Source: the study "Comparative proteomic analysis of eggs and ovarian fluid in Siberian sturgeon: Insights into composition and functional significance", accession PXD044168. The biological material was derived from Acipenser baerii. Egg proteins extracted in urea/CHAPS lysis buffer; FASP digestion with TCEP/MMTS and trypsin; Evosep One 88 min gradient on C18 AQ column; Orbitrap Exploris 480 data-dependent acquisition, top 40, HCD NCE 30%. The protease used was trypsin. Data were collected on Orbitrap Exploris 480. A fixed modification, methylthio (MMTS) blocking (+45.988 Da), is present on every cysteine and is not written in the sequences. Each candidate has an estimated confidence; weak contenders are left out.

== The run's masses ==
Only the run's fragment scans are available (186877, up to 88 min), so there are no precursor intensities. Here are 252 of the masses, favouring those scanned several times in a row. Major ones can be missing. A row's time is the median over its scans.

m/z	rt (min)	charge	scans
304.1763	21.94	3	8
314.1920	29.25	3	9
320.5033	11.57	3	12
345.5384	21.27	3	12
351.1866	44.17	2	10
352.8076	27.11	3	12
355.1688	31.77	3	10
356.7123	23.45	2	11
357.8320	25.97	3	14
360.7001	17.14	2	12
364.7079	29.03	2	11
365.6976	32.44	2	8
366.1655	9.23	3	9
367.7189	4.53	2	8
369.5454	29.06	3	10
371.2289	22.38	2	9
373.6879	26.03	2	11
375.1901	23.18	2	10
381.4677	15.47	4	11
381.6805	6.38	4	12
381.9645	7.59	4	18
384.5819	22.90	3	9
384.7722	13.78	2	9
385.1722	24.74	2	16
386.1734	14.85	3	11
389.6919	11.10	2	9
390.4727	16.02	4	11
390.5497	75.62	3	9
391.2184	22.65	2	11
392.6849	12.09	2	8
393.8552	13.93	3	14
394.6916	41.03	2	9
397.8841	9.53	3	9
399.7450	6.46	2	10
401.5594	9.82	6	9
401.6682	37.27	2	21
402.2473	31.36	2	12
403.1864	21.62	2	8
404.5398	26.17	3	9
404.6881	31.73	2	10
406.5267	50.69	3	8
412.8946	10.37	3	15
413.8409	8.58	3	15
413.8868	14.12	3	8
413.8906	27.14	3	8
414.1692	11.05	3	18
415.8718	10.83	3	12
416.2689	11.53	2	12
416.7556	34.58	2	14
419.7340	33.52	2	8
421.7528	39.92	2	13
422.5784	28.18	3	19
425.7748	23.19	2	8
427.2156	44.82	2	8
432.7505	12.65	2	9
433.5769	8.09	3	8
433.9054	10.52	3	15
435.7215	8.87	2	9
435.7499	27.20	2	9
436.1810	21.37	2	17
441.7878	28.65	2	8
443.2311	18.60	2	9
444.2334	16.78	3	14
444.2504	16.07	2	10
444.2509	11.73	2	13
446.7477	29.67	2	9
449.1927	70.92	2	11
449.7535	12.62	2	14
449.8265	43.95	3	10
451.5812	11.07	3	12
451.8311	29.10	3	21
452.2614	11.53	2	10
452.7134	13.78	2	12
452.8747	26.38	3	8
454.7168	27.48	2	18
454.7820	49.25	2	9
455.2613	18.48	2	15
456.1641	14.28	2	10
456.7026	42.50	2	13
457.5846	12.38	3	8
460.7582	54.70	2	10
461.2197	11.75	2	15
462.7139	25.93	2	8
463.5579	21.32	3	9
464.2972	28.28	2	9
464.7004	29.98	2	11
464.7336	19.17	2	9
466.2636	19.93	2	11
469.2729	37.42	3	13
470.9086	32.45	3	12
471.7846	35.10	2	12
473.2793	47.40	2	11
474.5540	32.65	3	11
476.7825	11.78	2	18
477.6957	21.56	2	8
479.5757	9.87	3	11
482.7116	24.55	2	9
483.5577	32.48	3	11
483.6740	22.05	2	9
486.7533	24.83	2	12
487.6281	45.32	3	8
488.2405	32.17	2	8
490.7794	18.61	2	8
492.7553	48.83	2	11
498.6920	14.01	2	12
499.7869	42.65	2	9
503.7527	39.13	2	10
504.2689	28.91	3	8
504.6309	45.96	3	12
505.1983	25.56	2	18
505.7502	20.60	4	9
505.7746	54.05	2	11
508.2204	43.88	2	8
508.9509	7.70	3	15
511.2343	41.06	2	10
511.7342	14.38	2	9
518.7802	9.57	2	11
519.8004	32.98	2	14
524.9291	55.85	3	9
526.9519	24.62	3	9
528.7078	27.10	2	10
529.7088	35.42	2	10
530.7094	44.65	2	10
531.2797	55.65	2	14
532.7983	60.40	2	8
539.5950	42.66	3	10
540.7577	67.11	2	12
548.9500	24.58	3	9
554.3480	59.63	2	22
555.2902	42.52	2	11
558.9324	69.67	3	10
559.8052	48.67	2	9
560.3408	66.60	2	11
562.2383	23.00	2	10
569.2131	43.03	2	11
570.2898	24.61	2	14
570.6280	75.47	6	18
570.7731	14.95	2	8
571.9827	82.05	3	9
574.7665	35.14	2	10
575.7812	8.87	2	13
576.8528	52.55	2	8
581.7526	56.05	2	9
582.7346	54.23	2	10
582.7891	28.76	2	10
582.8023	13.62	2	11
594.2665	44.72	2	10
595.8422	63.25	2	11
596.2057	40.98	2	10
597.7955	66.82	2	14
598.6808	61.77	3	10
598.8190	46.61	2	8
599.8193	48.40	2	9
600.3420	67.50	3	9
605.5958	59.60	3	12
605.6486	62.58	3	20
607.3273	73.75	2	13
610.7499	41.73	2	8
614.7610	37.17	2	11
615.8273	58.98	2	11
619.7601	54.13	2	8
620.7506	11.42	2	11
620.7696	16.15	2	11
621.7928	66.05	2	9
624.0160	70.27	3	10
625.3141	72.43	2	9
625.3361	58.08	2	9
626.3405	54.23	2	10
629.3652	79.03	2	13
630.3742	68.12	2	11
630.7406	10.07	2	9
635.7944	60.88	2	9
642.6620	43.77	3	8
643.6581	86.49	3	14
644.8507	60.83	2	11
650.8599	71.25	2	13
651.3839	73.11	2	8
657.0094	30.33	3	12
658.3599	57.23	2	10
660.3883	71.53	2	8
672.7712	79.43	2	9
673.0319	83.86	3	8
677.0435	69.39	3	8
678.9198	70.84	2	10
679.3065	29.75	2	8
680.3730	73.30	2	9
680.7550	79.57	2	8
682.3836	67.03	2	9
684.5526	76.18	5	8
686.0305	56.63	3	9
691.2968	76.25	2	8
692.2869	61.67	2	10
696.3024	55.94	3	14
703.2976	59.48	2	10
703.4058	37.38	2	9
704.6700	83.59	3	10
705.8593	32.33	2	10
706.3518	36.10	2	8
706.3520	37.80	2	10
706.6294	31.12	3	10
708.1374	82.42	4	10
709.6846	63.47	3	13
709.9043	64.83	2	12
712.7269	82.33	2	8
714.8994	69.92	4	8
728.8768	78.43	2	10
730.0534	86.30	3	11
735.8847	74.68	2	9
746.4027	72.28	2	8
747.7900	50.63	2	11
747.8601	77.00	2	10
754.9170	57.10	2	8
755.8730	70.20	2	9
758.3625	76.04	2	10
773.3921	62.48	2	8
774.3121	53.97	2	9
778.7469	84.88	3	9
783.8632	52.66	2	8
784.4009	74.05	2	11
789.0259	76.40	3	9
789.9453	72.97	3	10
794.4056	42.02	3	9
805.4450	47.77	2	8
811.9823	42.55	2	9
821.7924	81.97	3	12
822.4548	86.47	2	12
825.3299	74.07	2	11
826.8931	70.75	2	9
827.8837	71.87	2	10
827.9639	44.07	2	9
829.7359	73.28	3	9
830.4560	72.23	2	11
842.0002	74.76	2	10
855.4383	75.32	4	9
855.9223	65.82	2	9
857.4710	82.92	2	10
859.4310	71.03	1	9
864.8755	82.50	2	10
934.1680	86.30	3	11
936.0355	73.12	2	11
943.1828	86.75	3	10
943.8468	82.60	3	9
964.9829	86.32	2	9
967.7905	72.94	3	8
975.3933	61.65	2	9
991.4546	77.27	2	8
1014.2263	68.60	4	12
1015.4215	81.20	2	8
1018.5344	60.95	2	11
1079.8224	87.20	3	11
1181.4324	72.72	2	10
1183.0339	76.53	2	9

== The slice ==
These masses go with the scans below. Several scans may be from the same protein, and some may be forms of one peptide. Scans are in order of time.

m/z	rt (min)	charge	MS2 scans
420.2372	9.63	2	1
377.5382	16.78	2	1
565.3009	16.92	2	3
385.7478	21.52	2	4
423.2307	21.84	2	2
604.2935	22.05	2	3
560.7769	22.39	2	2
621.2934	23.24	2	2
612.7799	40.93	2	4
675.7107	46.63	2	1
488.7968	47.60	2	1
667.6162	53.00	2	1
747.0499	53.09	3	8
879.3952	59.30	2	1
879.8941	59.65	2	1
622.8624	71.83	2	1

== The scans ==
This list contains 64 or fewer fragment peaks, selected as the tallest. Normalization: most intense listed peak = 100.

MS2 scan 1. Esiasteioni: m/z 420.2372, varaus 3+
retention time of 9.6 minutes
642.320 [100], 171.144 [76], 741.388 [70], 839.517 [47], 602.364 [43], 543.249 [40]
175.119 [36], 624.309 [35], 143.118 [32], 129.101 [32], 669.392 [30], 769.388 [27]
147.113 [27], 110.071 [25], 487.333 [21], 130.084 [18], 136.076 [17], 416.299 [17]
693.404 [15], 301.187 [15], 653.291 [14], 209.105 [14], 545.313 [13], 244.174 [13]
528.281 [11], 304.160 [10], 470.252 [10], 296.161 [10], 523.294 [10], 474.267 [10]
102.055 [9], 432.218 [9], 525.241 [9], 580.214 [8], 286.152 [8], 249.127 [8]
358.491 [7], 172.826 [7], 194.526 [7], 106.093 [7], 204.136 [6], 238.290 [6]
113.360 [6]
Leading candidate: EREQLDALRK with an M+1 precursor
Probability: 99%
Also possible: n/a
Fragment annotation:
642.320 [100] <none>, 171.144 [76] <none>, 741.388 [70] <none>, 839.517 [47] <none>, 602.364 [43] <y5>, 543.249 [40] <b4>
175.119 [36] <none>, 624.309 [35] <none>, 143.118 [32] <none>, 129.101 [32] <y1-H2O>, 669.392 [30] <none>, 769.388 [27] <none>
147.113 [27] <y1>, 110.071 [25] <none>, 487.333 [21] <y4>, 130.084 [18] <none>, 136.076 [17] <none>, 416.299 [17] <y3>
693.404 [15] <none>, 301.187 [15] <none>, 653.291 [14] <none>, 209.105 [14] <none>, 545.313 [13] <none>, 244.174 [13] <y4 2+>
528.281 [11] <none>, 304.160 [10] <none>, 470.252 [10] <none>, 296.161 [10] <none>, 523.294 [10] <none>, 474.267 [10] <none>
102.055 [9] <a1>, 432.218 [9] <none>, 525.241 [9] <b4-H2O>, 580.214 [8] <none>, 286.152 [8] <b2>, 249.127 [8] <none>
358.491 [7] <none>, 172.826 [7] <none>, 194.526 [7] <none>, 106.093 [7] <none>, 204.136 [6] <none>, 238.290 [6] <none>
113.360 [6] <none>

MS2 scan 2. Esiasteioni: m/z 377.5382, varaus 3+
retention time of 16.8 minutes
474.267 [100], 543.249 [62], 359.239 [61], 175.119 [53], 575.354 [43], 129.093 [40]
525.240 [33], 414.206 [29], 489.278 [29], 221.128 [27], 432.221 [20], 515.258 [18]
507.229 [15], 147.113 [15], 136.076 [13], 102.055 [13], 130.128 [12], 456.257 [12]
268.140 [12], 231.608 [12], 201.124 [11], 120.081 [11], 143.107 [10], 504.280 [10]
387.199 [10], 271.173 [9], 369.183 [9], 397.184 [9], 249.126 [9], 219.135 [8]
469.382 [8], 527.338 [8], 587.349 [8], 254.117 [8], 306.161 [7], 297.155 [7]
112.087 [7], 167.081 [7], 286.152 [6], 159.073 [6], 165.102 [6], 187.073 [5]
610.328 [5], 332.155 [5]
Leading candidate: EREQLDALR with an M+1 precursor
Probability: 99%
Also possible: n/a
Fragment annotation:
474.267 [100] <y4>, 543.249 [62] <b4>, 359.239 [61] <y3>, 175.119 [53] <y1>, 575.354 [43] <none>, 129.093 [40] <none>
525.240 [33] <b4-H2O>, 414.206 [29] <int(REQ)>, 489.278 [29] <none>, 221.128 [27] <none>, 432.221 [20] <none>, 515.258 [18] <a4>
507.229 [15] <none>, 147.113 [15] <none>, 136.076 [13] <none>, 102.055 [13] <a1>, 130.128 [12] <none>, 456.257 [12] <y4-H2O>
268.140 [12] <b2-H2O>, 231.608 [12] <none>, 201.124 [11] <none>, 120.081 [11] <none>, 143.107 [10] <none>, 504.280 [10] <none>
387.199 [10] <a3>, 271.173 [9] <y2-NH3>, 369.183 [9] <none>, 397.184 [9] <b3-H2O>, 249.126 [9] <none>, 219.135 [8] <none>
469.382 [8] <none>, 527.338 [8] <none>, 587.349 [8] <y5>, 254.117 [8] <none>, 306.161 [7] <none>, 297.155 [7] <none>
112.087 [7] <imm R-NH3>, 167.081 [7] <none>, 286.152 [6] <b2>, 159.073 [6] <none>, 165.102 [6] <none>, 187.073 [5] <int(DA)>
610.328 [5] <none>, 332.155 [5] <none>

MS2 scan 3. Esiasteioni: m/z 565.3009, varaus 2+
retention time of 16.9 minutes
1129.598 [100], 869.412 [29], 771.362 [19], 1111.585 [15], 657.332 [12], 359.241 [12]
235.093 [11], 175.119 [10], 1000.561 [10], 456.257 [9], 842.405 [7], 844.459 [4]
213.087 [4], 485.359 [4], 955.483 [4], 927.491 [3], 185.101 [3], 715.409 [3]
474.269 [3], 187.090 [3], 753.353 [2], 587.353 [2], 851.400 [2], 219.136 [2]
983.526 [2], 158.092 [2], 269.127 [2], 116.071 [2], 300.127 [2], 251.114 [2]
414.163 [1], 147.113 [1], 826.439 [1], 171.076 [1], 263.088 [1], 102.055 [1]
Leading candidate: EREQLDALR
Probability: 99%
Also possible: n/a
Fragment annotation:
1129.598 [100] <parent>, 869.412 [29] <none>, 771.362 [19] <b6>, 1111.585 [15] <none>, 657.332 [12] <none>, 359.241 [12] <y3>
235.093 [11] <none>, 175.119 [10] <y1>, 1000.561 [10] <y8>, 456.257 [9] <y4-H2O>, 842.405 [7] <b7>, 844.459 [4] <y7>
213.087 [4] <none>, 485.359 [4] <none>, 955.483 [4] <b8>, 927.491 [3] <a8>, 185.101 [3] <none>, 715.409 [3] <y6>
474.269 [3] <y4>, 187.090 [3] <none>, 753.353 [2] <b6-H2O>, 587.353 [2] <y5>, 851.400 [2] <none>, 219.136 [2] <none>
983.526 [2] <y8-NH3>, 158.092 [2] <y1-NH3>, 269.127 [2] <b2-NH3>, 116.071 [2] <none>, 300.127 [2] <none>, 251.114 [2] <none>
414.163 [1] <none>, 147.113 [1] <none>, 826.439 [1] <y7-H2O>, 171.076 [1] <none>, 263.088 [1] <none>, 102.055 [1] <a1>

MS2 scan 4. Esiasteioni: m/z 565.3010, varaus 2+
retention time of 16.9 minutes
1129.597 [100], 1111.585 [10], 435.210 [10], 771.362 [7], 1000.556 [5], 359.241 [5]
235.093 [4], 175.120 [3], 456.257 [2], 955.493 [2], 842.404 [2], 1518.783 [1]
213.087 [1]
Same precursor as scan 3 and at about the same time. Recurring here: scan 3's b6, b7, b8, y1, y3 and y8.
Leading candidate: EREQLDALR
Probability: 99%
Also possible: n/a
Fragment annotation:
1129.597 [100] <parent>, 1111.585 [10] <none>, 435.210 [10] <none>, 771.362 [7] <b6>, 1000.556 [5] <y8>, 359.241 [5] <y3>
235.093 [4] <none>, 175.120 [3] <y1>, 456.257 [2] <y4-H2O>, 955.493 [2] <b8>, 842.404 [2] <b7>, 1518.783 [1] <none>
213.087 [1] <none>

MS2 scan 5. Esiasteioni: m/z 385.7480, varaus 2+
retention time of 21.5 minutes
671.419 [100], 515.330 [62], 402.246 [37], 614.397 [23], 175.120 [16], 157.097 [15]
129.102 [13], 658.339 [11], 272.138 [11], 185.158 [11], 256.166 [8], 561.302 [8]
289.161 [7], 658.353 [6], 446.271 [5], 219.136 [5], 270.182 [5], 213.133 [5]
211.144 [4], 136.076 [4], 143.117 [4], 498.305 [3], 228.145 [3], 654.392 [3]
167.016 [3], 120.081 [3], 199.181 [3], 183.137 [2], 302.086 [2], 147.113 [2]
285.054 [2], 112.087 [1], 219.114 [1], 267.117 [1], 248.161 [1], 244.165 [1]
Leading candidate: VGVIINR
Probability: 99%
Also possible: n/a
Fragment annotation:
671.419 [100] <y6>, 515.330 [62] <y4>, 402.246 [37] <y3>, 614.397 [23] <y5>, 175.120 [16] <y1>, 157.097 [15] <b2>
129.102 [13] <a2>, 658.339 [11] <none>, 272.138 [11] <y2-NH3>, 185.158 [11] <none>, 256.166 [8] <b3>, 561.302 [8] <none>
289.161 [7] <y2>, 658.353 [6] <none>, 446.271 [5] <none>, 219.136 [5] <none>, 270.182 [5] <int(GVI)>, 213.133 [5] <none>
211.144 [4] <none>, 136.076 [4] <none>, 143.117 [4] <none>, 498.305 [3] <y4-NH3>, 228.145 [3] <none>, 654.392 [3] <y6-NH3>
167.016 [3] <none>, 120.081 [3] <none>, 199.181 [3] <none>, 183.137 [2] <none>, 302.086 [2] <none>, 147.113 [2] <none>
285.054 [2] <none>, 112.087 [1] <imm R-NH3>, 219.114 [1] <none>, 267.117 [1] <none>, 248.161 [1] <none>, 244.165 [1] <none>

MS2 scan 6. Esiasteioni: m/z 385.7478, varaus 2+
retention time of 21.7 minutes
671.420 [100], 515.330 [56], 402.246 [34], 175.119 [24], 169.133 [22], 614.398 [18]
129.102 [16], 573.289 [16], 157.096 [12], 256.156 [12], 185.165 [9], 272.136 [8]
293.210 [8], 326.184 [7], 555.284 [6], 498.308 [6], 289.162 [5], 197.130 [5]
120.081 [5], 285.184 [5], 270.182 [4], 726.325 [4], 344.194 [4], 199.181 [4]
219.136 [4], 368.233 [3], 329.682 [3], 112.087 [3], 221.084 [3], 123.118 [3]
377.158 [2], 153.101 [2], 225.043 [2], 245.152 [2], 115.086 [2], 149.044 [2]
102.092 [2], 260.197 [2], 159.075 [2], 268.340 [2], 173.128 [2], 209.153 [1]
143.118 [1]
The same precursor as scan 5 and at about the same time. The peaks in common include that scan's b2, y1, y2, y3, y4, y5 and y6.
Leading candidate: VGVIINR
Probability: 99%
Also possible: n/a
Fragment annotation:
671.420 [100] <y6>, 515.330 [56] <y4>, 402.246 [34] <y3>, 175.119 [24] <y1>, 169.133 [22] <none>, 614.398 [18] <y5>
129.102 [16] <a2>, 573.289 [16] <none>, 157.096 [12] <b2>, 256.156 [12] <none>, 185.165 [9] <none>, 272.136 [8] <y2-NH3>
293.210 [8] <none>, 326.184 [7] <none>, 555.284 [6] <none>, 498.308 [6] <y4-NH3>, 289.162 [5] <y2>, 197.130 [5] <none>
120.081 [5] <none>, 285.184 [5] <none>, 270.182 [4] <int(GVI)>, 726.325 [4] <none>, 344.194 [4] <none>, 199.181 [4] <none>
219.136 [4] <none>, 368.233 [3] <none>, 329.682 [3] <none>, 112.087 [3] <imm R-NH3>, 221.084 [3] <none>, 123.118 [3] <none>
377.158 [2] <none>, 153.101 [2] <none>, 225.043 [2] <none>, 245.152 [2] <none>, 115.086 [2] <none>, 149.044 [2] <none>
102.092 [2] <none>, 260.197 [2] <none>, 159.075 [2] <none>, 268.340 [2] <none>, 173.128 [2] <none>, 209.153 [1] <none>
143.118 [1] <none>

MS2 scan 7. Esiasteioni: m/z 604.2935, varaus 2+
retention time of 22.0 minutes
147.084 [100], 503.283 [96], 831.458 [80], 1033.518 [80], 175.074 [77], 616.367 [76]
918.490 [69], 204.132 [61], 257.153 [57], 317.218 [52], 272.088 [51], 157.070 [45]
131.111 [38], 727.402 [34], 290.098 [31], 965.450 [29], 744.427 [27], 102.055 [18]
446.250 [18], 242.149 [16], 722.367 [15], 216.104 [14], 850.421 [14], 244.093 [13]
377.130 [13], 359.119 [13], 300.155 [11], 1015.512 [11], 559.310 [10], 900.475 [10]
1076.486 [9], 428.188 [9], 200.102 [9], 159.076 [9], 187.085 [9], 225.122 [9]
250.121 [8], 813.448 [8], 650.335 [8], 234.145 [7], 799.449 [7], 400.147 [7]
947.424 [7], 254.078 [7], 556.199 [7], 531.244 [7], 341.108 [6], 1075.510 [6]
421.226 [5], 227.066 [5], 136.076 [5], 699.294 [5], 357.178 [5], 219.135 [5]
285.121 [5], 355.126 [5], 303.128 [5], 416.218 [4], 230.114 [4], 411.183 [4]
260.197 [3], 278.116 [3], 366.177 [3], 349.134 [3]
Leading candidate: SSDSSQLGELGK
Probability: 99%
Also possible: n/a
Fragment annotation:
147.084 [100] <none>, 503.283 [96] <y5>, 831.458 [80] <y8>, 1033.518 [80] <y10>, 175.074 [77] <b2>, 616.367 [76] <y6>
918.490 [69] <y9>, 204.132 [61] <y2>, 257.153 [57] <none>, 317.218 [52] <y3>, 272.088 [51] <b3-H2O>, 157.070 [45] <none>
131.111 [38] <none>, 727.402 [34] <y7-NH3>, 290.098 [31] <b3>, 965.450 [29] <none>, 744.427 [27] <y7>, 102.055 [18] <imm E>
446.250 [18] <none>, 242.149 [16] <int(QL)>, 722.367 [15] <none>, 216.104 [14] <none>, 850.421 [14] <none>, 244.093 [13] <none>
377.130 [13] <b4>, 359.119 [13] <b4-H2O>, 300.155 [11] <int(LGE)>, 1015.512 [11] <y10-H2O>, 559.310 [10] <none>, 900.475 [10] <y9-H2O>
1076.486 [9] <none>, 428.188 [9] <none>, 200.102 [9] <none>, 159.076 [9] <none>, 187.085 [9] <none>, 225.122 [9] <none>
250.121 [8] <none>, 813.448 [8] <y8-H2O>, 650.335 [8] <none>, 234.145 [7] <none>, 799.449 [7] <none>, 400.147 [7] <none>
947.424 [7] <none>, 254.078 [7] <none>, 556.199 [7] <none>, 531.244 [7] <none>, 341.108 [6] <none>, 1075.510 [6] <none>
421.226 [5] <none>, 227.066 [5] <none>, 136.076 [5] <none>, 699.294 [5] <none>, 357.178 [5] <int(GELG)>, 219.135 [5] <none>
285.121 [5] <int(SSQ-H2O)>, 355.126 [5] <none>, 303.128 [5] <int(SSQ)>, 416.218 [4] <int(SSQL)>, 230.114 [4] <none>, 411.183 [4] <none>
260.197 [3] <none>, 278.116 [3] <none>, 366.177 [3] <none>, 349.134 [3] <a4>

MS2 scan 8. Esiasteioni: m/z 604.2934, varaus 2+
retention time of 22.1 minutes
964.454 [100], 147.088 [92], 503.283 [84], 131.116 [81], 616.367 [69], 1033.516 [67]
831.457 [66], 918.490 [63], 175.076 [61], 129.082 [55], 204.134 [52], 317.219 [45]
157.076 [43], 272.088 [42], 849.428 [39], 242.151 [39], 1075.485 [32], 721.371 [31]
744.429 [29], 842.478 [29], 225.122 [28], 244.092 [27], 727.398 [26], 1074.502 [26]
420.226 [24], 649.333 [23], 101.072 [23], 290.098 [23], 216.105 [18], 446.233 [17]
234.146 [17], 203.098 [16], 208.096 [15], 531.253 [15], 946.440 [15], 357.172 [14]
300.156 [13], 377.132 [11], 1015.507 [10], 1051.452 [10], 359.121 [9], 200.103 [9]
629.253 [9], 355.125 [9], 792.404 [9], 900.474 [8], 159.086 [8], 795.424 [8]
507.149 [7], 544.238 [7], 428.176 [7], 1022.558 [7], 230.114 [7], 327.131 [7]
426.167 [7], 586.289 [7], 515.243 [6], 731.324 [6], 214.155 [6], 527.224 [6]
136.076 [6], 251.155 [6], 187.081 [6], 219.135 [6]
The same precursor as scan 7 and at about the same time. The peaks in common include that scan's y2, y3, y5, y6, y7, y8, y9 and y10.
Leading candidate: SSDSSQLGELGK
Probability: 99%
Also possible: n/a
Fragment annotation:
964.454 [100] <none>, 147.088 [92] <none>, 503.283 [84] <y5>, 131.116 [81] <none>, 616.367 [69] <y6>, 1033.516 [67] <y10>
831.457 [66] <y8>, 918.490 [63] <y9>, 175.076 [61] <none>, 129.082 [55] <none>, 204.134 [52] <y2>, 317.219 [45] <y3>
157.076 [43] <none>, 272.088 [42] <b3-H2O>, 849.428 [39] <none>, 242.151 [39] <none>, 1075.485 [32] <none>, 721.371 [31] <none>
744.429 [29] <y7>, 842.478 [29] <none>, 225.122 [28] <none>, 244.092 [27] <none>, 727.398 [26] <y7-NH3>, 1074.502 [26] <none>
420.226 [24] <none>, 649.333 [23] <none>, 101.072 [23] <imm Q>, 290.098 [23] <b3>, 216.105 [18] <none>, 446.233 [17] <none>
234.146 [17] <none>, 203.098 [16] <none>, 208.096 [15] <none>, 531.253 [15] <none>, 946.440 [15] <none>, 357.172 [14] <none>
300.156 [13] <int(LGE)>, 377.132 [11] <b4>, 1015.507 [10] <y10-H2O>, 1051.452 [10] <none>, 359.121 [9] <b4-H2O>, 200.103 [9] <none>
629.253 [9] <none>, 355.125 [9] <none>, 792.404 [9] <none>, 900.474 [8] <y9-H2O>, 159.086 [8] <none>, 795.424 [8] <none>
507.149 [7] <none>, 544.238 [7] <none>, 428.176 [7] <none>, 1022.558 [7] <none>, 230.114 [7] <none>, 327.131 [7] <none>
426.167 [7] <none>, 586.289 [7] <none>, 515.243 [6] <none>, 731.324 [6] <none>, 214.155 [6] <none>, 527.224 [6] <none>
136.076 [6] <none>, 251.155 [6] <none>, 187.081 [6] <none>, 219.135 [6] <none>

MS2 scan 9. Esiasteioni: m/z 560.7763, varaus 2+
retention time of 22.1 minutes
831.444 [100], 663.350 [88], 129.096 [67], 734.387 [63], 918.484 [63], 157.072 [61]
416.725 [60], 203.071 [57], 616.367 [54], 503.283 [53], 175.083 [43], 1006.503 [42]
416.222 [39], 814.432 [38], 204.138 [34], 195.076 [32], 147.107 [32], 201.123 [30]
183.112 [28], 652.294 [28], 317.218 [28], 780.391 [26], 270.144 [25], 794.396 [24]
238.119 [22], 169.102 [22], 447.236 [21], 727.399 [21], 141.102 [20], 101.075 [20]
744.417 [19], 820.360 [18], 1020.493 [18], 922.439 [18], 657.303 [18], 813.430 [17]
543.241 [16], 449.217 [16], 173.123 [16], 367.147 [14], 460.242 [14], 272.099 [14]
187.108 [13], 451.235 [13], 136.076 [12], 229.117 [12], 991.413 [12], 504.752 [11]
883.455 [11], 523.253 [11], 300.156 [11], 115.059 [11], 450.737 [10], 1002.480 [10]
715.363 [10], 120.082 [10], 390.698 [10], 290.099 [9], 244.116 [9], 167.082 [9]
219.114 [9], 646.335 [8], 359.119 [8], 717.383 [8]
Relative to scan 8, the neutral mass is about 87.03 Da lighter. Recurring here: scan 8's y2, y3, y5, y6, y7, y8 and y9. Shifted by that mass: that scan's b4 to 290.10 (b3 here).
Leading candidate: SDSSQLGELGK
Probability: 99%
Also possible: n/a
Fragment annotation:
831.444 [100] <y8>, 663.350 [88] <none>, 129.096 [67] <none>, 734.387 [63] <none>, 918.484 [63] <y9>, 157.072 [61] <none>
416.725 [60] <none>, 203.071 [57] <none>, 616.367 [54] <y6>, 503.283 [53] <y5>, 175.083 [43] <none>, 1006.503 [42] <none>
416.222 [39] <none>, 814.432 [38] <y8-NH3>, 204.138 [34] <y2>, 195.076 [32] <none>, 147.107 [32] <none>, 201.123 [30] <none>
183.112 [28] <none>, 652.294 [28] <none>, 317.218 [28] <y3>, 780.391 [26] <none>, 270.144 [25] <none>, 794.396 [24] <none>
238.119 [22] <none>, 169.102 [22] <none>, 447.236 [21] <none>, 727.399 [21] <y7-NH3>, 141.102 [20] <none>, 101.075 [20] <none>
744.417 [19] <y7>, 820.360 [18] <none>, 1020.493 [18] <none>, 922.439 [18] <none>, 657.303 [18] <none>, 813.430 [17] <none>
543.241 [16] <none>, 449.217 [16] <none>, 173.123 [16] <none>, 367.147 [14] <none>, 460.242 [14] <none>, 272.099 [14] <none>
187.108 [13] <y2-NH3>, 451.235 [13] <y9-NH3 2+>, 136.076 [12] <none>, 229.117 [12] <none>, 991.413 [12] <none>, 504.752 [11] <none>
883.455 [11] <none>, 523.253 [11] <none>, 300.156 [11] <int(LGE)>, 115.059 [11] <none>, 450.737 [10] <y9-H2O 2+>, 1002.480 [10] <none>
715.363 [10] <none>, 120.082 [10] <none>, 390.698 [10] <none>, 290.099 [9] <b3>, 244.116 [9] <none>, 167.082 [9] <none>
219.114 [9] <none>, 646.335 [8] <none>, 359.119 [8] <b4-H2O>, 717.383 [8] <none>

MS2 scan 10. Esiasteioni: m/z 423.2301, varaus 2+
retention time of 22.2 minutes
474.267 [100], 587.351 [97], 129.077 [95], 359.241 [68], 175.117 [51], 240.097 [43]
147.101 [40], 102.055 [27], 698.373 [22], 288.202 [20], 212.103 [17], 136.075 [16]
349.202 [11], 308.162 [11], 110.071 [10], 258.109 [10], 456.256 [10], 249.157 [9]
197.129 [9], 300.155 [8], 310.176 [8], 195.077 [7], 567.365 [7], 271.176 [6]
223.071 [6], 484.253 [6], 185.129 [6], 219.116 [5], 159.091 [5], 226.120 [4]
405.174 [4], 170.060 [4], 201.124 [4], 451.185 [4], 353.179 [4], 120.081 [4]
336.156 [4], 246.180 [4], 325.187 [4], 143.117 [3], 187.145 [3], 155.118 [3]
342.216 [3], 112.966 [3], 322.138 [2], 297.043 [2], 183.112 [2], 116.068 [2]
Leading candidate: EQLDALR with an M+1 precursor
Probability: 99%
Also possible: n/a
Fragment annotation:
474.267 [100] <y4>, 587.351 [97] <y5>, 129.077 [95] <none>, 359.241 [68] <y3>, 175.117 [51] <y1>, 240.097 [43] <b2-H2O>
147.101 [40] <none>, 102.055 [27] <a1>, 698.373 [22] <none>, 288.202 [20] <y2>, 212.103 [17] <none>, 136.075 [16] <none>
349.202 [11] <y6-H2O 2+>, 308.162 [11] <none>, 110.071 [10] <none>, 258.109 [10] <b2>, 456.256 [10] <y4-H2O>, 249.157 [9] <none>
197.129 [9] <none>, 300.155 [8] <int(LDA)>, 310.176 [8] <none>, 195.077 [7] <none>, 567.365 [7] <none>, 271.176 [6] <y2-NH3>
223.071 [6] <none>, 484.253 [6] <none>, 185.129 [6] <int(AL)>, 219.116 [5] <none>, 159.091 [5] <none>, 226.120 [4] <none>
405.174 [4] <none>, 170.060 [4] <none>, 201.124 [4] <none>, 451.185 [4] <none>, 353.179 [4] <b3-H2O>, 120.081 [4] <none>
336.156 [4] <none>, 246.180 [4] <none>, 325.187 [4] <none>, 143.117 [3] <none>, 187.145 [3] <none>, 155.118 [3] <none>
342.216 [3] <y3-NH3>, 112.966 [3] <none>, 322.138 [2] <none>, 297.043 [2] <none>, 183.112 [2] <none>, 116.068 [2] <none>

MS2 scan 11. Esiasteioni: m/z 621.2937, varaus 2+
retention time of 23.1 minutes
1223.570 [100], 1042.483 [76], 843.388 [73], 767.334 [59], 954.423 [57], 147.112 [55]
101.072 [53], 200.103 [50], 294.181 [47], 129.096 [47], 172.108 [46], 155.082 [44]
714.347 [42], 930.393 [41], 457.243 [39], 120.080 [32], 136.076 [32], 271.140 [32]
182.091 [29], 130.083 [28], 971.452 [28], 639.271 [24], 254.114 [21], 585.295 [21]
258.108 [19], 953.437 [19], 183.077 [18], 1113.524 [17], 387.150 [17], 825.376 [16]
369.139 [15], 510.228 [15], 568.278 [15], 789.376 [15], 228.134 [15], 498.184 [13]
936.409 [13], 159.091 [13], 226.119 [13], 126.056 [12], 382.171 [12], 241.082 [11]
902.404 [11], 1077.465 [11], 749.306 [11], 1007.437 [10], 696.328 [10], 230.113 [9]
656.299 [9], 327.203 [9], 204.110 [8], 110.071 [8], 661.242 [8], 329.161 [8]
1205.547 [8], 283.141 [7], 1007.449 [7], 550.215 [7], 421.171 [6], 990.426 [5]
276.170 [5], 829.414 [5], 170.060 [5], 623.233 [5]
Leading candidate: QAAQEEQYFK
Probability: 99%
Also possible: n/a
Fragment annotation:
1223.570 [100] <none>, 1042.483 [76] <y8>, 843.388 [73] <y6>, 767.334 [59] <b7-H2O>, 954.423 [57] <y7-NH3>, 147.112 [55] <y1>
101.072 [53] <a1>, 200.103 [50] <b2>, 294.181 [47] <y2>, 129.096 [47] <none>, 172.108 [46] <a2>, 155.082 [44] <none>
714.347 [42] <y5>, 930.393 [41] <b8-H2O>, 457.243 [39] <y3>, 120.080 [32] <imm F>, 136.076 [32] <imm Y>, 271.140 [32] <b3>
182.091 [29] <b2-H2O>, 130.083 [28] <none>, 971.452 [28] <y7>, 639.271 [24] <b6-H2O>, 254.114 [21] <b3-NH3>, 585.295 [21] <none>
258.108 [19] <int(QE)>, 953.437 [19] <y7-H2O>, 183.077 [18] <b2-NH3>, 1113.524 [17] <y9>, 387.150 [17] <int(QEE)>, 825.376 [16] <y6-H2O>
369.139 [15] <int(QEE-H2O)>, 510.228 [15] <b5-H2O>, 568.278 [15] <y4-NH3>, 789.376 [15] <none>, 228.134 [15] <none>, 498.184 [13] <none>
936.409 [13] <none>, 159.091 [13] <none>, 226.119 [13] <none>, 126.056 [12] <none>, 382.171 [12] <b4-NH3>, 241.082 [11] <none>
902.404 [11] <none>, 1077.465 [11] <b9-H2O>, 749.306 [11] <none>, 1007.437 [10] <none>, 696.328 [10] <none>, 230.113 [9] <int(QE-CO)>
656.299 [9] <none>, 327.203 [9] <none>, 204.110 [8] <none>, 110.071 [8] <none>, 661.242 [8] <none>, 329.161 [8] <none>
1205.547 [8] <none>, 283.141 [7] <none>, 1007.449 [7] <none>, 550.215 [7] <int(EEQY)>, 421.171 [6] <int(EQY)>, 990.426 [5] <none>
276.170 [5] <y2-H2O>, 829.414 [5] <none>, 170.060 [5] <none>, 623.233 [5] <none>

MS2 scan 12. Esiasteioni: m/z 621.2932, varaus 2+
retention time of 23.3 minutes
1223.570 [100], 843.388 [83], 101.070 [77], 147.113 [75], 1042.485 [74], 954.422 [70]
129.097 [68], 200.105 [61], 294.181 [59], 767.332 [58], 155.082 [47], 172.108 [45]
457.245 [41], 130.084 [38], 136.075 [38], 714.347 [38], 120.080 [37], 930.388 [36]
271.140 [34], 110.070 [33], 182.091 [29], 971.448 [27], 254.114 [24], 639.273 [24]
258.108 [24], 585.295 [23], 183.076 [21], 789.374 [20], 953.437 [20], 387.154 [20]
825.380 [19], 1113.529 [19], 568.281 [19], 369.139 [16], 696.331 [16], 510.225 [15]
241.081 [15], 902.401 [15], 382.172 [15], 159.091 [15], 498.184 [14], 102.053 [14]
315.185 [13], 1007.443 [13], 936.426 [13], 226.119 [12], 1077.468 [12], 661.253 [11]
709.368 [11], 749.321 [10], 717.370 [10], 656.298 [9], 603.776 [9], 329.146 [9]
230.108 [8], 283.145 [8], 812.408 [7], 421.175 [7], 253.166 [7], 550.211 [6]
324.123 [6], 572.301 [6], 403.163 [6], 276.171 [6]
Same precursor as scan 11 and at about the same time. The peaks in common include that scan's y1, y2, y3, y5, y6, y7, y8 and y9.
Leading candidate: QAAQEEQYFK
Probability: 99%
Also possible: n/a
Fragment annotation:
1223.570 [100] <none>, 843.388 [83] <y6>, 101.070 [77] <a1>, 147.113 [75] <y1>, 1042.485 [74] <y8>, 954.422 [70] <y7-NH3>
129.097 [68] <none>, 200.105 [61] <b2>, 294.181 [59] <y2>, 767.332 [58] <b7-H2O>, 155.082 [47] <none>, 172.108 [45] <a2>
457.245 [41] <y3>, 130.084 [38] <y1-NH3>, 136.075 [38] <imm Y>, 714.347 [38] <y5>, 120.080 [37] <imm F>, 930.388 [36] <b8-H2O>
271.140 [34] <b3>, 110.070 [33] <none>, 182.091 [29] <b2-H2O>, 971.448 [27] <y7>, 254.114 [24] <b3-NH3>, 639.273 [24] <b6-H2O>
258.108 [24] <int(QE)>, 585.295 [23] <none>, 183.076 [21] <b2-NH3>, 789.374 [20] <none>, 953.437 [20] <y7-H2O>, 387.154 [20] <int(QEE)>
825.380 [19] <y6-H2O>, 1113.529 [19] <y9>, 568.281 [19] <y4-NH3>, 369.139 [16] <int(QEE-H2O)>, 696.331 [16] <y5-H2O>, 510.225 [15] <none>
241.081 [15] <none>, 902.401 [15] <none>, 382.172 [15] <b4-NH3>, 159.091 [15] <none>, 498.184 [14] <none>, 102.053 [14] <none>
315.185 [13] <none>, 1007.443 [13] <none>, 936.426 [13] <none>, 226.119 [12] <none>, 1077.468 [12] <b9-H2O>, 661.253 [11] <none>
709.368 [11] <none>, 749.321 [10] <none>, 717.370 [10] <none>, 656.298 [9] <none>, 603.776 [9] <none>, 329.146 [9] <int(AQE)>
230.108 [8] <none>, 283.145 [8] <none>, 812.408 [7] <none>, 421.175 [7] <int(EQY)>, 253.166 [7] <none>, 550.211 [6] <none>
324.123 [6] <none>, 572.301 [6] <none>, 403.163 [6] <int(EQY-H2O)>, 276.171 [6] <y2-H2O>

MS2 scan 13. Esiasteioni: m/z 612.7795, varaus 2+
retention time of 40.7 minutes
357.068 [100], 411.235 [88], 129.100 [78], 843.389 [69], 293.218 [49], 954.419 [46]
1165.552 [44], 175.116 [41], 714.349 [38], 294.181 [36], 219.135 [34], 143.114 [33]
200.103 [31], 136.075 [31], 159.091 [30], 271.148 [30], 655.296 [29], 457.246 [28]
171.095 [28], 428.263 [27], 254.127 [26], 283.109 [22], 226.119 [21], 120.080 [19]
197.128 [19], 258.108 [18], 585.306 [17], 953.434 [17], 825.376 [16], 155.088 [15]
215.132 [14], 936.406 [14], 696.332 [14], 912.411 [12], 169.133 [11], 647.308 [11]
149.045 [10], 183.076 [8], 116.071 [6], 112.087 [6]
Relative to scan 12, the neutral mass is about 17.03 Da lighter. Shared peaks include scan 12's y2, y3, y5 and y6. Moved by the same mass: scan 12's b2 to 183.08.
Leading candidate: (-17.03)-QAAQEEQYFK
Probability: 99%
Also possible: n/a
Fragment annotation:
357.068 [100] <none>, 411.235 [88] <none>, 129.100 [78] <none>, 843.389 [69] <y6>, 293.218 [49] <none>, 954.419 [46] <y7-NH3>
1165.552 [44] <none>, 175.116 [41] <none>, 714.349 [38] <y5>, 294.181 [36] <y2>, 219.135 [34] <none>, 143.114 [33] <none>
200.103 [31] <none>, 136.075 [31] <imm Y>, 159.091 [30] <none>, 271.148 [30] <none>, 655.296 [29] <none>, 457.246 [28] <y3>
171.095 [28] <none>, 428.263 [27] <none>, 254.127 [26] <none>, 283.109 [22] <none>, 226.119 [21] <a3>, 120.080 [19] <imm F>
197.128 [19] <none>, 258.108 [18] <none>, 585.306 [17] <y4>, 953.434 [17] <y7-H2O>, 825.376 [16] <y6-H2O>, 155.088 [15] <none>
215.132 [14] <none>, 936.406 [14] <none>, 696.332 [14] <y5-H2O>, 912.411 [12] <none>, 169.133 [11] <none>, 647.308 [11] <none>
149.045 [10] <none>, 183.076 [8] <b2>, 116.071 [6] <none>, 112.087 [6] <none>

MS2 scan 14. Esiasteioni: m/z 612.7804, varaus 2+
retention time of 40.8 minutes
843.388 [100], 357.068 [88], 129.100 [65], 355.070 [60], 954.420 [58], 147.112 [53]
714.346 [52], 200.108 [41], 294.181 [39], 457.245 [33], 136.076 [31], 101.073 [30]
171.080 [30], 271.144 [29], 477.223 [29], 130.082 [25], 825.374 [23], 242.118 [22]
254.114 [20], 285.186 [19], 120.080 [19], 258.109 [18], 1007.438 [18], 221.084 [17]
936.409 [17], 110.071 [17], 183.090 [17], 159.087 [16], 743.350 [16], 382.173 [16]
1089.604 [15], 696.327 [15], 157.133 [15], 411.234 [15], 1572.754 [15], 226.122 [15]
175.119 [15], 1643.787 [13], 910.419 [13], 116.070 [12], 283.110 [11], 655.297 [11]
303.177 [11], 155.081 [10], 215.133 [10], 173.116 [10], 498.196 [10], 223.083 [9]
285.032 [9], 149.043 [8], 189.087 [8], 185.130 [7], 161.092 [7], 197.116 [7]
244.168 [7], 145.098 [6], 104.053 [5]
Same precursor as scan 13 and at about the same time. Shared peaks include scan 13's y2, y3, y5 and y6.
Leading candidate: (-17.03)-QAAQEEQYFK
Probability: 99%
Also possible: n/a
Fragment annotation:
843.388 [100] <y6>, 357.068 [88] <none>, 129.100 [65] <none>, 355.070 [60] <none>, 954.420 [58] <y7-NH3>, 147.112 [53] <y1>
714.346 [52] <y5>, 200.108 [41] <none>, 294.181 [39] <y2>, 457.245 [33] <y3>, 136.076 [31] <imm Y>, 101.073 [30] <none>
171.080 [30] <none>, 271.144 [29] <none>, 477.223 [29] <y7-H2O 2+>, 130.082 [25] <none>, 825.374 [23] <y6-H2O>, 242.118 [22] <none>
254.114 [20] <b3>, 285.186 [19] <none>, 120.080 [19] <imm F>, 258.109 [18] <none>, 1007.438 [18] <none>, 221.084 [17] <none>
936.409 [17] <none>, 110.071 [17] <none>, 183.090 [17] <none>, 159.087 [16] <none>, 743.350 [16] <none>, 382.173 [16] <b4>
1089.604 [15] <none>, 696.327 [15] <none>, 157.133 [15] <none>, 411.234 [15] <none>, 1572.754 [15] <none>, 226.122 [15] <a3>
175.119 [15] <none>, 1643.787 [13] <none>, 910.419 [13] <none>, 116.070 [12] <none>, 283.110 [11] <none>, 655.297 [11] <none>
303.177 [11] <none>, 155.081 [10] <a2>, 215.133 [10] <none>, 173.116 [10] <none>, 498.196 [10] <none>, 223.083 [9] <none>
285.032 [9] <none>, 149.043 [8] <none>, 189.087 [8] <none>, 185.130 [7] <none>, 161.092 [7] <none>, 197.116 [7] <none>
244.168 [7] <none>, 145.098 [6] <none>, 104.053 [5] <none>

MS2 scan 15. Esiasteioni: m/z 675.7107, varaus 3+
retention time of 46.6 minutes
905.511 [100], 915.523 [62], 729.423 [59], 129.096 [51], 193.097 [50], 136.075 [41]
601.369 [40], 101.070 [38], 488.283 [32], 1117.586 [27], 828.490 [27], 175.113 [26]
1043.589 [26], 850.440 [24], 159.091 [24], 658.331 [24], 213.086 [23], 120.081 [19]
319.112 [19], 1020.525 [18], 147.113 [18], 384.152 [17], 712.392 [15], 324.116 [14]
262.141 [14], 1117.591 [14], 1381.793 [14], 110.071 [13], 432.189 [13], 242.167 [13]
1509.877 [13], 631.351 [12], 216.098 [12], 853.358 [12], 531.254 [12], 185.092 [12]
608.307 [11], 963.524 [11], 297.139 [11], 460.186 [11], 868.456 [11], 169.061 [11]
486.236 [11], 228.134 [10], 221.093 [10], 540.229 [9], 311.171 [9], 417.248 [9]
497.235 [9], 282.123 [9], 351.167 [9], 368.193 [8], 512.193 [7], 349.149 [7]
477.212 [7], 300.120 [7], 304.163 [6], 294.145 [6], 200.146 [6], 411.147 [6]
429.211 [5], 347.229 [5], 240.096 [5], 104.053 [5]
Leading candidate: EGSQLKPQIQSVQLAIER with an M+1 precursor
Probability: 99%
Also possible: n/a
Fragment annotation:
905.511 [100] <none>, 915.523 [62] <y8>, 729.423 [59] <y6>, 129.096 [51] <none>, 193.097 [50] <none>, 136.075 [41] <none>
601.369 [40] <y5>, 101.070 [38] <imm Q>, 488.283 [32] <y4>, 1117.586 [27] <none>, 828.490 [27] <y7>, 175.113 [26] <none>
1043.589 [26] <y9>, 850.440 [24] <b8-H2O>, 159.091 [24] <none>, 658.331 [24] <none>, 213.086 [23] <none>, 120.081 [19] <none>
319.112 [19] <none>, 1020.525 [18] <none>, 147.113 [18] <none>, 384.152 [17] <b4-H2O>, 712.392 [15] <b13 2+>, 324.116 [14] <none>
262.141 [14] <none>, 1117.591 [14] <none>, 1381.793 [14] <y12>, 110.071 [13] <none>, 432.189 [13] <none>, 242.167 [13] <none>
1509.877 [13] <y13>, 631.351 [12] <none>, 216.098 [12] <none>, 853.358 [12] <none>, 531.254 [12] <none>, 185.092 [12] <none>
608.307 [11] <none>, 963.524 [11] <b9-H2O>, 297.139 [11] <none>, 460.186 [11] <none>, 868.456 [11] <b8>, 169.061 [11] <b2-H2O>
486.236 [11] <none>, 228.134 [10] <none>, 221.093 [10] <none>, 540.229 [9] <none>, 311.171 [9] <none>, 417.248 [9] <y3>
497.235 [9] <b5-H2O>, 282.123 [9] <none>, 351.167 [9] <none>, 368.193 [8] <none>, 512.193 [7] <none>, 349.149 [7] <none>
477.212 [7] <none>, 300.120 [7] <none>, 304.163 [6] <y2>, 294.145 [6] <none>, 200.146 [6] <none>, 411.147 [6] <none>
429.211 [5] <none>, 347.229 [5] <none>, 240.096 [5] <none>, 104.053 [5] <none>

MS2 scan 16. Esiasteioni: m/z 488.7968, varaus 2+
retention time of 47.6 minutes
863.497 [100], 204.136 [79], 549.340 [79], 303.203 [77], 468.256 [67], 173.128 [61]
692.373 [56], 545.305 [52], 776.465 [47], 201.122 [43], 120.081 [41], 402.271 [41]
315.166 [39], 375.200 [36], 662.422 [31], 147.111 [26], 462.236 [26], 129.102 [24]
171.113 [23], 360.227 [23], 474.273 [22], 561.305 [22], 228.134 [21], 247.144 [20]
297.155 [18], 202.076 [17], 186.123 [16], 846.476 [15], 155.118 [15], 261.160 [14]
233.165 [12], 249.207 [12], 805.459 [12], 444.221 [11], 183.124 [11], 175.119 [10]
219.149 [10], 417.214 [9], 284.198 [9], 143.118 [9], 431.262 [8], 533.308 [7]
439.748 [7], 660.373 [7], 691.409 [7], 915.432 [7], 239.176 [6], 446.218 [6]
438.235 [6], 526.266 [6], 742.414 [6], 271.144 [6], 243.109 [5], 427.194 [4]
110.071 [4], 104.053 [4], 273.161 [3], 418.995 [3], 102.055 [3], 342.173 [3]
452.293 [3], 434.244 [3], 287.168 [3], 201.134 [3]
Leading candidate: LSNIFVVGK
Probability: 99%
Also possible: n/a
Fragment annotation:
863.497 [100] <y8>, 204.136 [79] <y2>, 549.340 [79] <y5>, 303.203 [77] <y3>, 468.256 [67] <none>, 173.128 [61] <a2>
692.373 [56] <none>, 545.305 [52] <none>, 776.465 [47] <y7>, 201.122 [43] <b2>, 120.081 [41] <imm F>, 402.271 [41] <y4>
315.166 [39] <b3>, 375.200 [36] <int(NIF)>, 662.422 [31] <y6>, 147.111 [26] <y1>, 462.236 [26] <int(SNIF)>, 129.102 [24] <y1-H2O>
171.113 [23] <none>, 360.227 [23] <int(IFV)>, 474.273 [22] <int(NIFV)>, 561.305 [22] <none>, 228.134 [21] <int(NI)>, 247.144 [20] <int(FV)>
297.155 [18] <b3-H2O>, 202.076 [17] <none>, 186.123 [16] <y2-H2O>, 846.476 [15] <y8-NH3>, 155.118 [15] <none>, 261.160 [14] <int(IF)>
233.165 [12] <int(IF-CO)>, 249.207 [12] <none>, 805.459 [12] <none>, 444.221 [11] <none>, 183.124 [11] <none>, 175.119 [10] <none>
219.149 [10] <int(FV-CO)>, 417.214 [9] <none>, 284.198 [9] <none>, 143.118 [9] <none>, 431.262 [8] <none>, 533.308 [7] <none>
439.748 [7] <none>, 660.373 [7] <none>, 691.409 [7] <none>, 915.432 [7] <none>, 239.176 [6] <none>, 446.218 [6] <none>
438.235 [6] <none>, 526.266 [6] <none>, 742.414 [6] <none>, 271.144 [6] <none>, 243.109 [5] <none>, 427.194 [4] <none>
110.071 [4] <none>, 104.053 [4] <none>, 273.161 [3] <none>, 418.995 [3] <none>, 102.055 [3] <none>, 342.173 [3] <none>
452.293 [3] <none>, 434.244 [3] <none>, 287.168 [3] <a3>, 201.134 [3] <none>

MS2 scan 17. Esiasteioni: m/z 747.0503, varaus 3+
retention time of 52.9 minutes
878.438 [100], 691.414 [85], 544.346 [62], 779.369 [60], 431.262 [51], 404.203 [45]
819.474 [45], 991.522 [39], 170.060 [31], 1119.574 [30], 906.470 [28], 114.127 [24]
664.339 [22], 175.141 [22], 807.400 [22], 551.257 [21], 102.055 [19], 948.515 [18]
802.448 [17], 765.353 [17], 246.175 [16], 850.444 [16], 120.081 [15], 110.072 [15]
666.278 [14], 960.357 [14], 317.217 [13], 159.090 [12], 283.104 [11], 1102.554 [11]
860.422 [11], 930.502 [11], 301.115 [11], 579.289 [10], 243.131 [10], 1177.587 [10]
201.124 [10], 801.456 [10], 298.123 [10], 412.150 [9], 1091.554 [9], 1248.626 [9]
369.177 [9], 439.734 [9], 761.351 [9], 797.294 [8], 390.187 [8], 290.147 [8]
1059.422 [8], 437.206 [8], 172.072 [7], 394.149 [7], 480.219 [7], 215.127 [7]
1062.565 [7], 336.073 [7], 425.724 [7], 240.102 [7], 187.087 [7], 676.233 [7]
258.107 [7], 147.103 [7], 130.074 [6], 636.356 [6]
Leading candidate: no reliable match

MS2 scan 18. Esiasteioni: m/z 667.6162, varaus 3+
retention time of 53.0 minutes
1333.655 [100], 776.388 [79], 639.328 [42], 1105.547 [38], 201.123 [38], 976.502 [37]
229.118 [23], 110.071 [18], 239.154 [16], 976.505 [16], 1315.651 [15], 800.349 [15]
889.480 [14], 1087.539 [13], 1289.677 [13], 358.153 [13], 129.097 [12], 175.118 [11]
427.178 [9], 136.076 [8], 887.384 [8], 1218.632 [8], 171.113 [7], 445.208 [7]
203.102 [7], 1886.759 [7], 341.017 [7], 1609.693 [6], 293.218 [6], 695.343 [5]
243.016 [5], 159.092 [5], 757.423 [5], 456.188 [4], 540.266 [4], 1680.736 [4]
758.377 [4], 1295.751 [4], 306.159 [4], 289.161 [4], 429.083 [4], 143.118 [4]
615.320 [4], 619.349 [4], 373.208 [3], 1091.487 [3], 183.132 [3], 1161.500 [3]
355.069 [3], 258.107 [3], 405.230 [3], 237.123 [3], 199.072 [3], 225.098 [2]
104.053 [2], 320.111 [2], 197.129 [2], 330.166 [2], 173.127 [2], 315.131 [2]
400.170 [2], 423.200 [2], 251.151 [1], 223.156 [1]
Leading candidate: LGCAFDSVHHSPPCFYK with an M+1 precursor
Probability: 75%
Also possible: n/a
Fragment annotation:
1333.655 [100] <none>, 776.388 [79] <none>, 639.328 [42] <none>, 1105.547 [38] <none>, 201.123 [38] <none>, 976.502 [37] <none>
229.118 [23] <none>, 110.071 [18] <imm H>, 239.154 [16] <none>, 976.505 [16] <none>, 1315.651 [15] <none>, 800.349 [15] <y6>
889.480 [14] <none>, 1087.539 [13] <none>, 1289.677 [13] <none>, 358.153 [13] <none>, 129.097 [12] <none>, 175.118 [11] <none>
427.178 [9] <none>, 136.076 [8] <imm Y>, 887.384 [8] <y7>, 1218.632 [8] <none>, 171.113 [7] <b2>, 445.208 [7] <none>
203.102 [7] <none>, 1886.759 [7] <y16>, 341.017 [7] <none>, 1609.693 [6] <y13>, 293.218 [6] <none>, 695.343 [5] <none>
243.016 [5] <none>, 159.092 [5] <none>, 757.423 [5] <none>, 456.188 [4] <none>, 540.266 [4] <none>, 1680.736 [4] <y14>
758.377 [4] <none>, 1295.751 [4] <none>, 306.159 [4] <none>, 289.161 [4] <none>, 429.083 [4] <none>, 143.118 [4] <a2>
615.320 [4] <none>, 619.349 [4] <none>, 373.208 [3] <none>, 1091.487 [3] <none>, 183.132 [3] <none>, 1161.500 [3] <y9>
355.069 [3] <none>, 258.107 [3] <none>, 405.230 [3] <none>, 237.123 [3] <none>, 199.072 [3] <none>, 225.098 [2] <none>
104.053 [2] <none>, 320.111 [2] <b3>, 197.129 [2] <none>, 330.166 [2] <none>, 173.127 [2] <none>, 315.131 [2] <none>
400.170 [2] <none>, 423.200 [2] <none>, 251.151 [1] <none>, 223.156 [1] <none>

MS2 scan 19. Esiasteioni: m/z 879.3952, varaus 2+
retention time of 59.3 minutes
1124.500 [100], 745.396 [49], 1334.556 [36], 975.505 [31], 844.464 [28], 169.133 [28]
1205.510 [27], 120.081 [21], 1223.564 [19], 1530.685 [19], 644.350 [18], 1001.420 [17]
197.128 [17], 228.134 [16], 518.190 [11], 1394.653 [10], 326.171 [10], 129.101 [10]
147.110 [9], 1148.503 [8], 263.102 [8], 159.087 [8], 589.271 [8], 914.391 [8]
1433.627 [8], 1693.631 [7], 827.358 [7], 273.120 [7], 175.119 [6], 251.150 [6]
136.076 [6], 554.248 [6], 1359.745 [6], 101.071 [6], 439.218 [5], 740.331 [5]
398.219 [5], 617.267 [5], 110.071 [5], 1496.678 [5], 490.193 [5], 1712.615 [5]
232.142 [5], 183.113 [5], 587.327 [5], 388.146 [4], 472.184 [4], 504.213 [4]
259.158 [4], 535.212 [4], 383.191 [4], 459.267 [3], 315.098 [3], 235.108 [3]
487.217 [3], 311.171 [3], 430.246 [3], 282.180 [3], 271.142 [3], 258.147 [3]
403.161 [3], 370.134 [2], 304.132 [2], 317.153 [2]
Leading candidate: FDTGNVCMVTGGANLGR
Probability: 99%
Also possible: n/a
Fragment annotation:
1124.500 [100] <y11>, 745.396 [49] <y8>, 1334.556 [36] <none>, 975.505 [31] <y10>, 844.464 [28] <y9>, 169.133 [28] <none>
1205.510 [27] <none>, 120.081 [21] <imm F>, 1223.564 [19] <y12>, 1530.685 [19] <none>, 644.350 [18] <y7>, 1001.420 [17] <none>
197.128 [17] <none>, 228.134 [16] <int(NL)>, 518.190 [11] <b5-NH3>, 1394.653 [10] <y14>, 326.171 [10] <none>, 129.101 [10] <none>
147.110 [9] <none>, 1148.503 [8] <none>, 263.102 [8] <b2>, 159.087 [8] <none>, 589.271 [8] <none>, 914.391 [8] <none>
1433.627 [8] <none>, 1693.631 [7] <none>, 827.358 [7] <none>, 273.120 [7] <int(TGN)>, 175.119 [6] <y1>, 251.150 [6] <none>
136.076 [6] <none>, 554.248 [6] <y11-NH3 2+>, 1359.745 [6] <none>, 101.071 [6] <none>, 439.218 [5] <none>, 740.331 [5] <none>
398.219 [5] <none>, 617.267 [5] <none>, 110.071 [5] <none>, 1496.678 [5] <none>, 490.193 [5] <none>, 1712.615 [5] <none>
232.142 [5] <y2>, 183.113 [5] <none>, 587.327 [5] <y6>, 388.146 [4] <int(DTGN)>, 472.184 [4] <none>, 504.213 [4] <none>
259.158 [4] <none>, 535.212 [4] <b5>, 383.191 [4] <none>, 459.267 [3] <y4>, 315.098 [3] <none>, 235.108 [3] <a2>
487.217 [3] <none>, 311.171 [3] <none>, 430.246 [3] <none>, 282.180 [3] <none>, 271.142 [3] <int(GNV)>, 258.147 [3] <int(VTG)>
403.161 [3] <b4-H2O>, 370.134 [2] <none>, 304.132 [2] <none>, 317.153 [2] <none>

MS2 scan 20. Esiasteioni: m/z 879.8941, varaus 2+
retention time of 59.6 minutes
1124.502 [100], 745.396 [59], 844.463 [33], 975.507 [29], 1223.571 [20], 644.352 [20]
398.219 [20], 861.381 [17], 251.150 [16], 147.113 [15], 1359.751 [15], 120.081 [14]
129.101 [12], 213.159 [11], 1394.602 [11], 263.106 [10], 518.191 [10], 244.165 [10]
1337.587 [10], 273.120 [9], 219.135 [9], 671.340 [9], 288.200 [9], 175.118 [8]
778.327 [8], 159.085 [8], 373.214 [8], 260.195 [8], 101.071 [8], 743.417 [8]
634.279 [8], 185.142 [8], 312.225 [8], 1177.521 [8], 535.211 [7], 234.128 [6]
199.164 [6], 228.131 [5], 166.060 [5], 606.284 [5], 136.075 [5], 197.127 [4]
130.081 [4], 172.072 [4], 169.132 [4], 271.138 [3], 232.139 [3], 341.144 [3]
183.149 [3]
Leading candidate: FDTGNVCMVTGGANLGR with an M+1 precursor
Probability: 99%
Also possible: n/a
Fragment annotation:
1124.502 [100] <y11>, 745.396 [59] <y8>, 844.463 [33] <y9>, 975.507 [29] <y10>, 1223.571 [20] <y12>, 644.352 [20] <y7>
398.219 [20] <none>, 861.381 [17] <none>, 251.150 [16] <none>, 147.113 [15] <none>, 1359.751 [15] <none>, 120.081 [14] <imm F>
129.101 [12] <none>, 213.159 [11] <none>, 1394.602 [11] <none>, 263.106 [10] <b2>, 518.191 [10] <b5-NH3>, 244.165 [10] <none>
1337.587 [10] <y13>, 273.120 [9] <int(TGN)>, 219.135 [9] <none>, 671.340 [9] <none>, 288.200 [9] <none>, 175.118 [8] <y1>
778.327 [8] <none>, 159.085 [8] <none>, 373.214 [8] <none>, 260.195 [8] <none>, 101.071 [8] <none>, 743.417 [8] <none>
634.279 [8] <b6>, 185.142 [8] <none>, 312.225 [8] <none>, 1177.521 [8] <none>, 535.211 [7] <b5>, 234.128 [6] <none>
199.164 [6] <none>, 228.131 [5] <none>, 166.060 [5] <none>, 606.284 [5] <a6>, 136.075 [5] <none>, 197.127 [4] <none>
130.081 [4] <none>, 172.072 [4] <int(GN)>, 169.132 [4] <none>, 271.138 [3] <int(GNV)>, 232.139 [3] <y2>, 341.144 [3] <none>
183.149 [3] <none>

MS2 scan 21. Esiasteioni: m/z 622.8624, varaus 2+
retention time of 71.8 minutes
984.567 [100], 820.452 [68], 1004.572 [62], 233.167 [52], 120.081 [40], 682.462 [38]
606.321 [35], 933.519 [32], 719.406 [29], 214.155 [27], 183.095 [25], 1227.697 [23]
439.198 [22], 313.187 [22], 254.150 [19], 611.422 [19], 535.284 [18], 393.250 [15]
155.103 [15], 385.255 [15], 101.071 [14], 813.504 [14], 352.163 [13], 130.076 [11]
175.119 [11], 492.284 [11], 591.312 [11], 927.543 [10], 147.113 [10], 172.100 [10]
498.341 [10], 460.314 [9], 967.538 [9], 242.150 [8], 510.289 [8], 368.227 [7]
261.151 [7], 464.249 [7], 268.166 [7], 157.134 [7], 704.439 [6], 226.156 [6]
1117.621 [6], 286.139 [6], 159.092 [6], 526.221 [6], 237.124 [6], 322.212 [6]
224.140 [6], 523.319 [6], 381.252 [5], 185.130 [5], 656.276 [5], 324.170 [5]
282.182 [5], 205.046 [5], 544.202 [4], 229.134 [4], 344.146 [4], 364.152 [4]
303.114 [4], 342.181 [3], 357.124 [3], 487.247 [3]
Leading candidate: FIGNMALLPLR
Probability: 99%
Also possible: n/a
Fragment annotation:
984.567 [100] <y9>, 820.452 [68] <none>, 1004.572 [62] <none>, 233.167 [52] <a2>, 120.081 [40] <imm F>, 682.462 [38] <y6>
606.321 [35] <none>, 933.519 [32] <none>, 719.406 [29] <none>, 214.155 [27] <none>, 183.095 [25] <none>, 1227.697 [23] <none>
439.198 [22] <none>, 313.187 [22] <none>, 254.150 [19] <none>, 611.422 [19] <y5>, 535.284 [18] <none>, 393.250 [15] <none>
155.103 [15] <none>, 385.255 [15] <y3>, 101.071 [14] <none>, 813.504 [14] <y7>, 352.163 [13] <none>, 130.076 [11] <none>
175.119 [11] <y1>, 492.284 [11] <none>, 591.312 [11] <none>, 927.543 [10] <y8>, 147.113 [10] <none>, 172.100 [10] <none>
498.341 [10] <y4>, 460.314 [9] <none>, 967.538 [9] <y9-NH3>, 242.150 [8] <none>, 510.289 [8] <none>, 368.227 [7] <y3-NH3>
261.151 [7] <none>, 464.249 [7] <none>, 268.166 [7] <none>, 157.134 [7] <none>, 704.439 [6] <none>, 226.156 [6] <none>
1117.621 [6] <none>, 286.139 [6] <none>, 159.092 [6] <none>, 526.221 [6] <none>, 237.124 [6] <none>, 322.212 [6] <none>
224.140 [6] <none>, 523.319 [6] <none>, 381.252 [5] <none>, 185.130 [5] <none>, 656.276 [5] <none>, 324.170 [5] <none>
282.182 [5] <none>, 205.046 [5] <none>, 544.202 [4] <none>, 229.134 [4] <none>, 344.146 [4] <none>, 364.152 [4] <none>
303.114 [4] <int(GNM)>, 342.181 [3] <none>, 357.124 [3] <none>, 487.247 [3] <none>
Probable co-eluting peptide: QIAITLAATSTR, charge 2, m/z 623.36; its peaks: 242.15 b2, 313.19 b3, 464.25 y4, 535.28 y5, 606.32 y6, 719.41 y7, 820.45 y8, 1004.57 y10

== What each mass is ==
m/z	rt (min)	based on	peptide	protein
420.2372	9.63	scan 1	EREQLDALRK with an M+1 precursor	ATPase inhibitor, mitochondrial (A0A662YLU1)
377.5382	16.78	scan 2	EREQLDALR with an M+1 precursor	ATPase inhibitor, mitochondrial (A0A662YLU1)
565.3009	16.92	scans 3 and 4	EREQLDALR	ATPase inhibitor, mitochondrial (A0A662YLU1)
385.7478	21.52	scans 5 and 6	VGVIINR	40S ribosomal protein S4 (A0A662YKK4)
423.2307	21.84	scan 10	EQLDALR with an M+1 precursor	ATPase inhibitor, mitochondrial (A0A662YLU1)
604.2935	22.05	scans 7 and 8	SSDSSQLGELGK	ATPase inhibitor, mitochondrial (A0A662YLU1)
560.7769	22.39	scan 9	SDSSQLGELGK	ATPase inhibitor, mitochondrial (A0A662YLU1)
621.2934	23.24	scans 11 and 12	QAAQEEQYFK	ATPase inhibitor, mitochondrial (A0A662YLU1)
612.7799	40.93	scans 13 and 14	(-17.03)-QAAQEEQYFK	ATPase inhibitor, mitochondrial (A0A662YLU1)
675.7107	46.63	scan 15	EGSQLKPQIQSVQLAIER with an M+1 precursor	NHP2-like protein 1 (A0A444V3G7)
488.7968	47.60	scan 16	LSNIFVVGK	40S ribosomal protein S4 (A0A662YKK4)
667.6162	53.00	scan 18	LGCAFDSVHHSPPCFYK with an M+1 precursor (uncertain)	ZP4, if the peptide is right
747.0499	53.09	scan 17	no label	-
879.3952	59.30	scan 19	FDTGNVCMVTGGANLGR	40S ribosomal protein S4 (A0A662YKK4)
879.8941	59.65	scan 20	FDTGNVCMVTGGANLGR with an M+1 precursor	40S ribosomal protein S4 (A0A662YKK4)
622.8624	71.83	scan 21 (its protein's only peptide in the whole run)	FIGNMALLPLR	GPN-loop GTPase 3 (A0A662YPE8) (rests on one peptide)

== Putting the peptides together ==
- Scans 1, 2, 3, 4, 7, 8, 9, 10, 11, 12, 13 and 14: 6 peptides of ATPase inhibitor, mitochondrial (EOD39_15041, A0A662YLU1, Acipenser ruthenus). These scans cover residues 20-31, 54-63 and 66-75 of its 109 residues.
- Scans 5, 6, 16, 19 and 20: 3 peptides of 40S ribosomal protein S4 (EOD39_14997, A0A662YKK4, Acipenser ruthenus). These scans cover residues 201-224 and 248-256 of its 289 residues.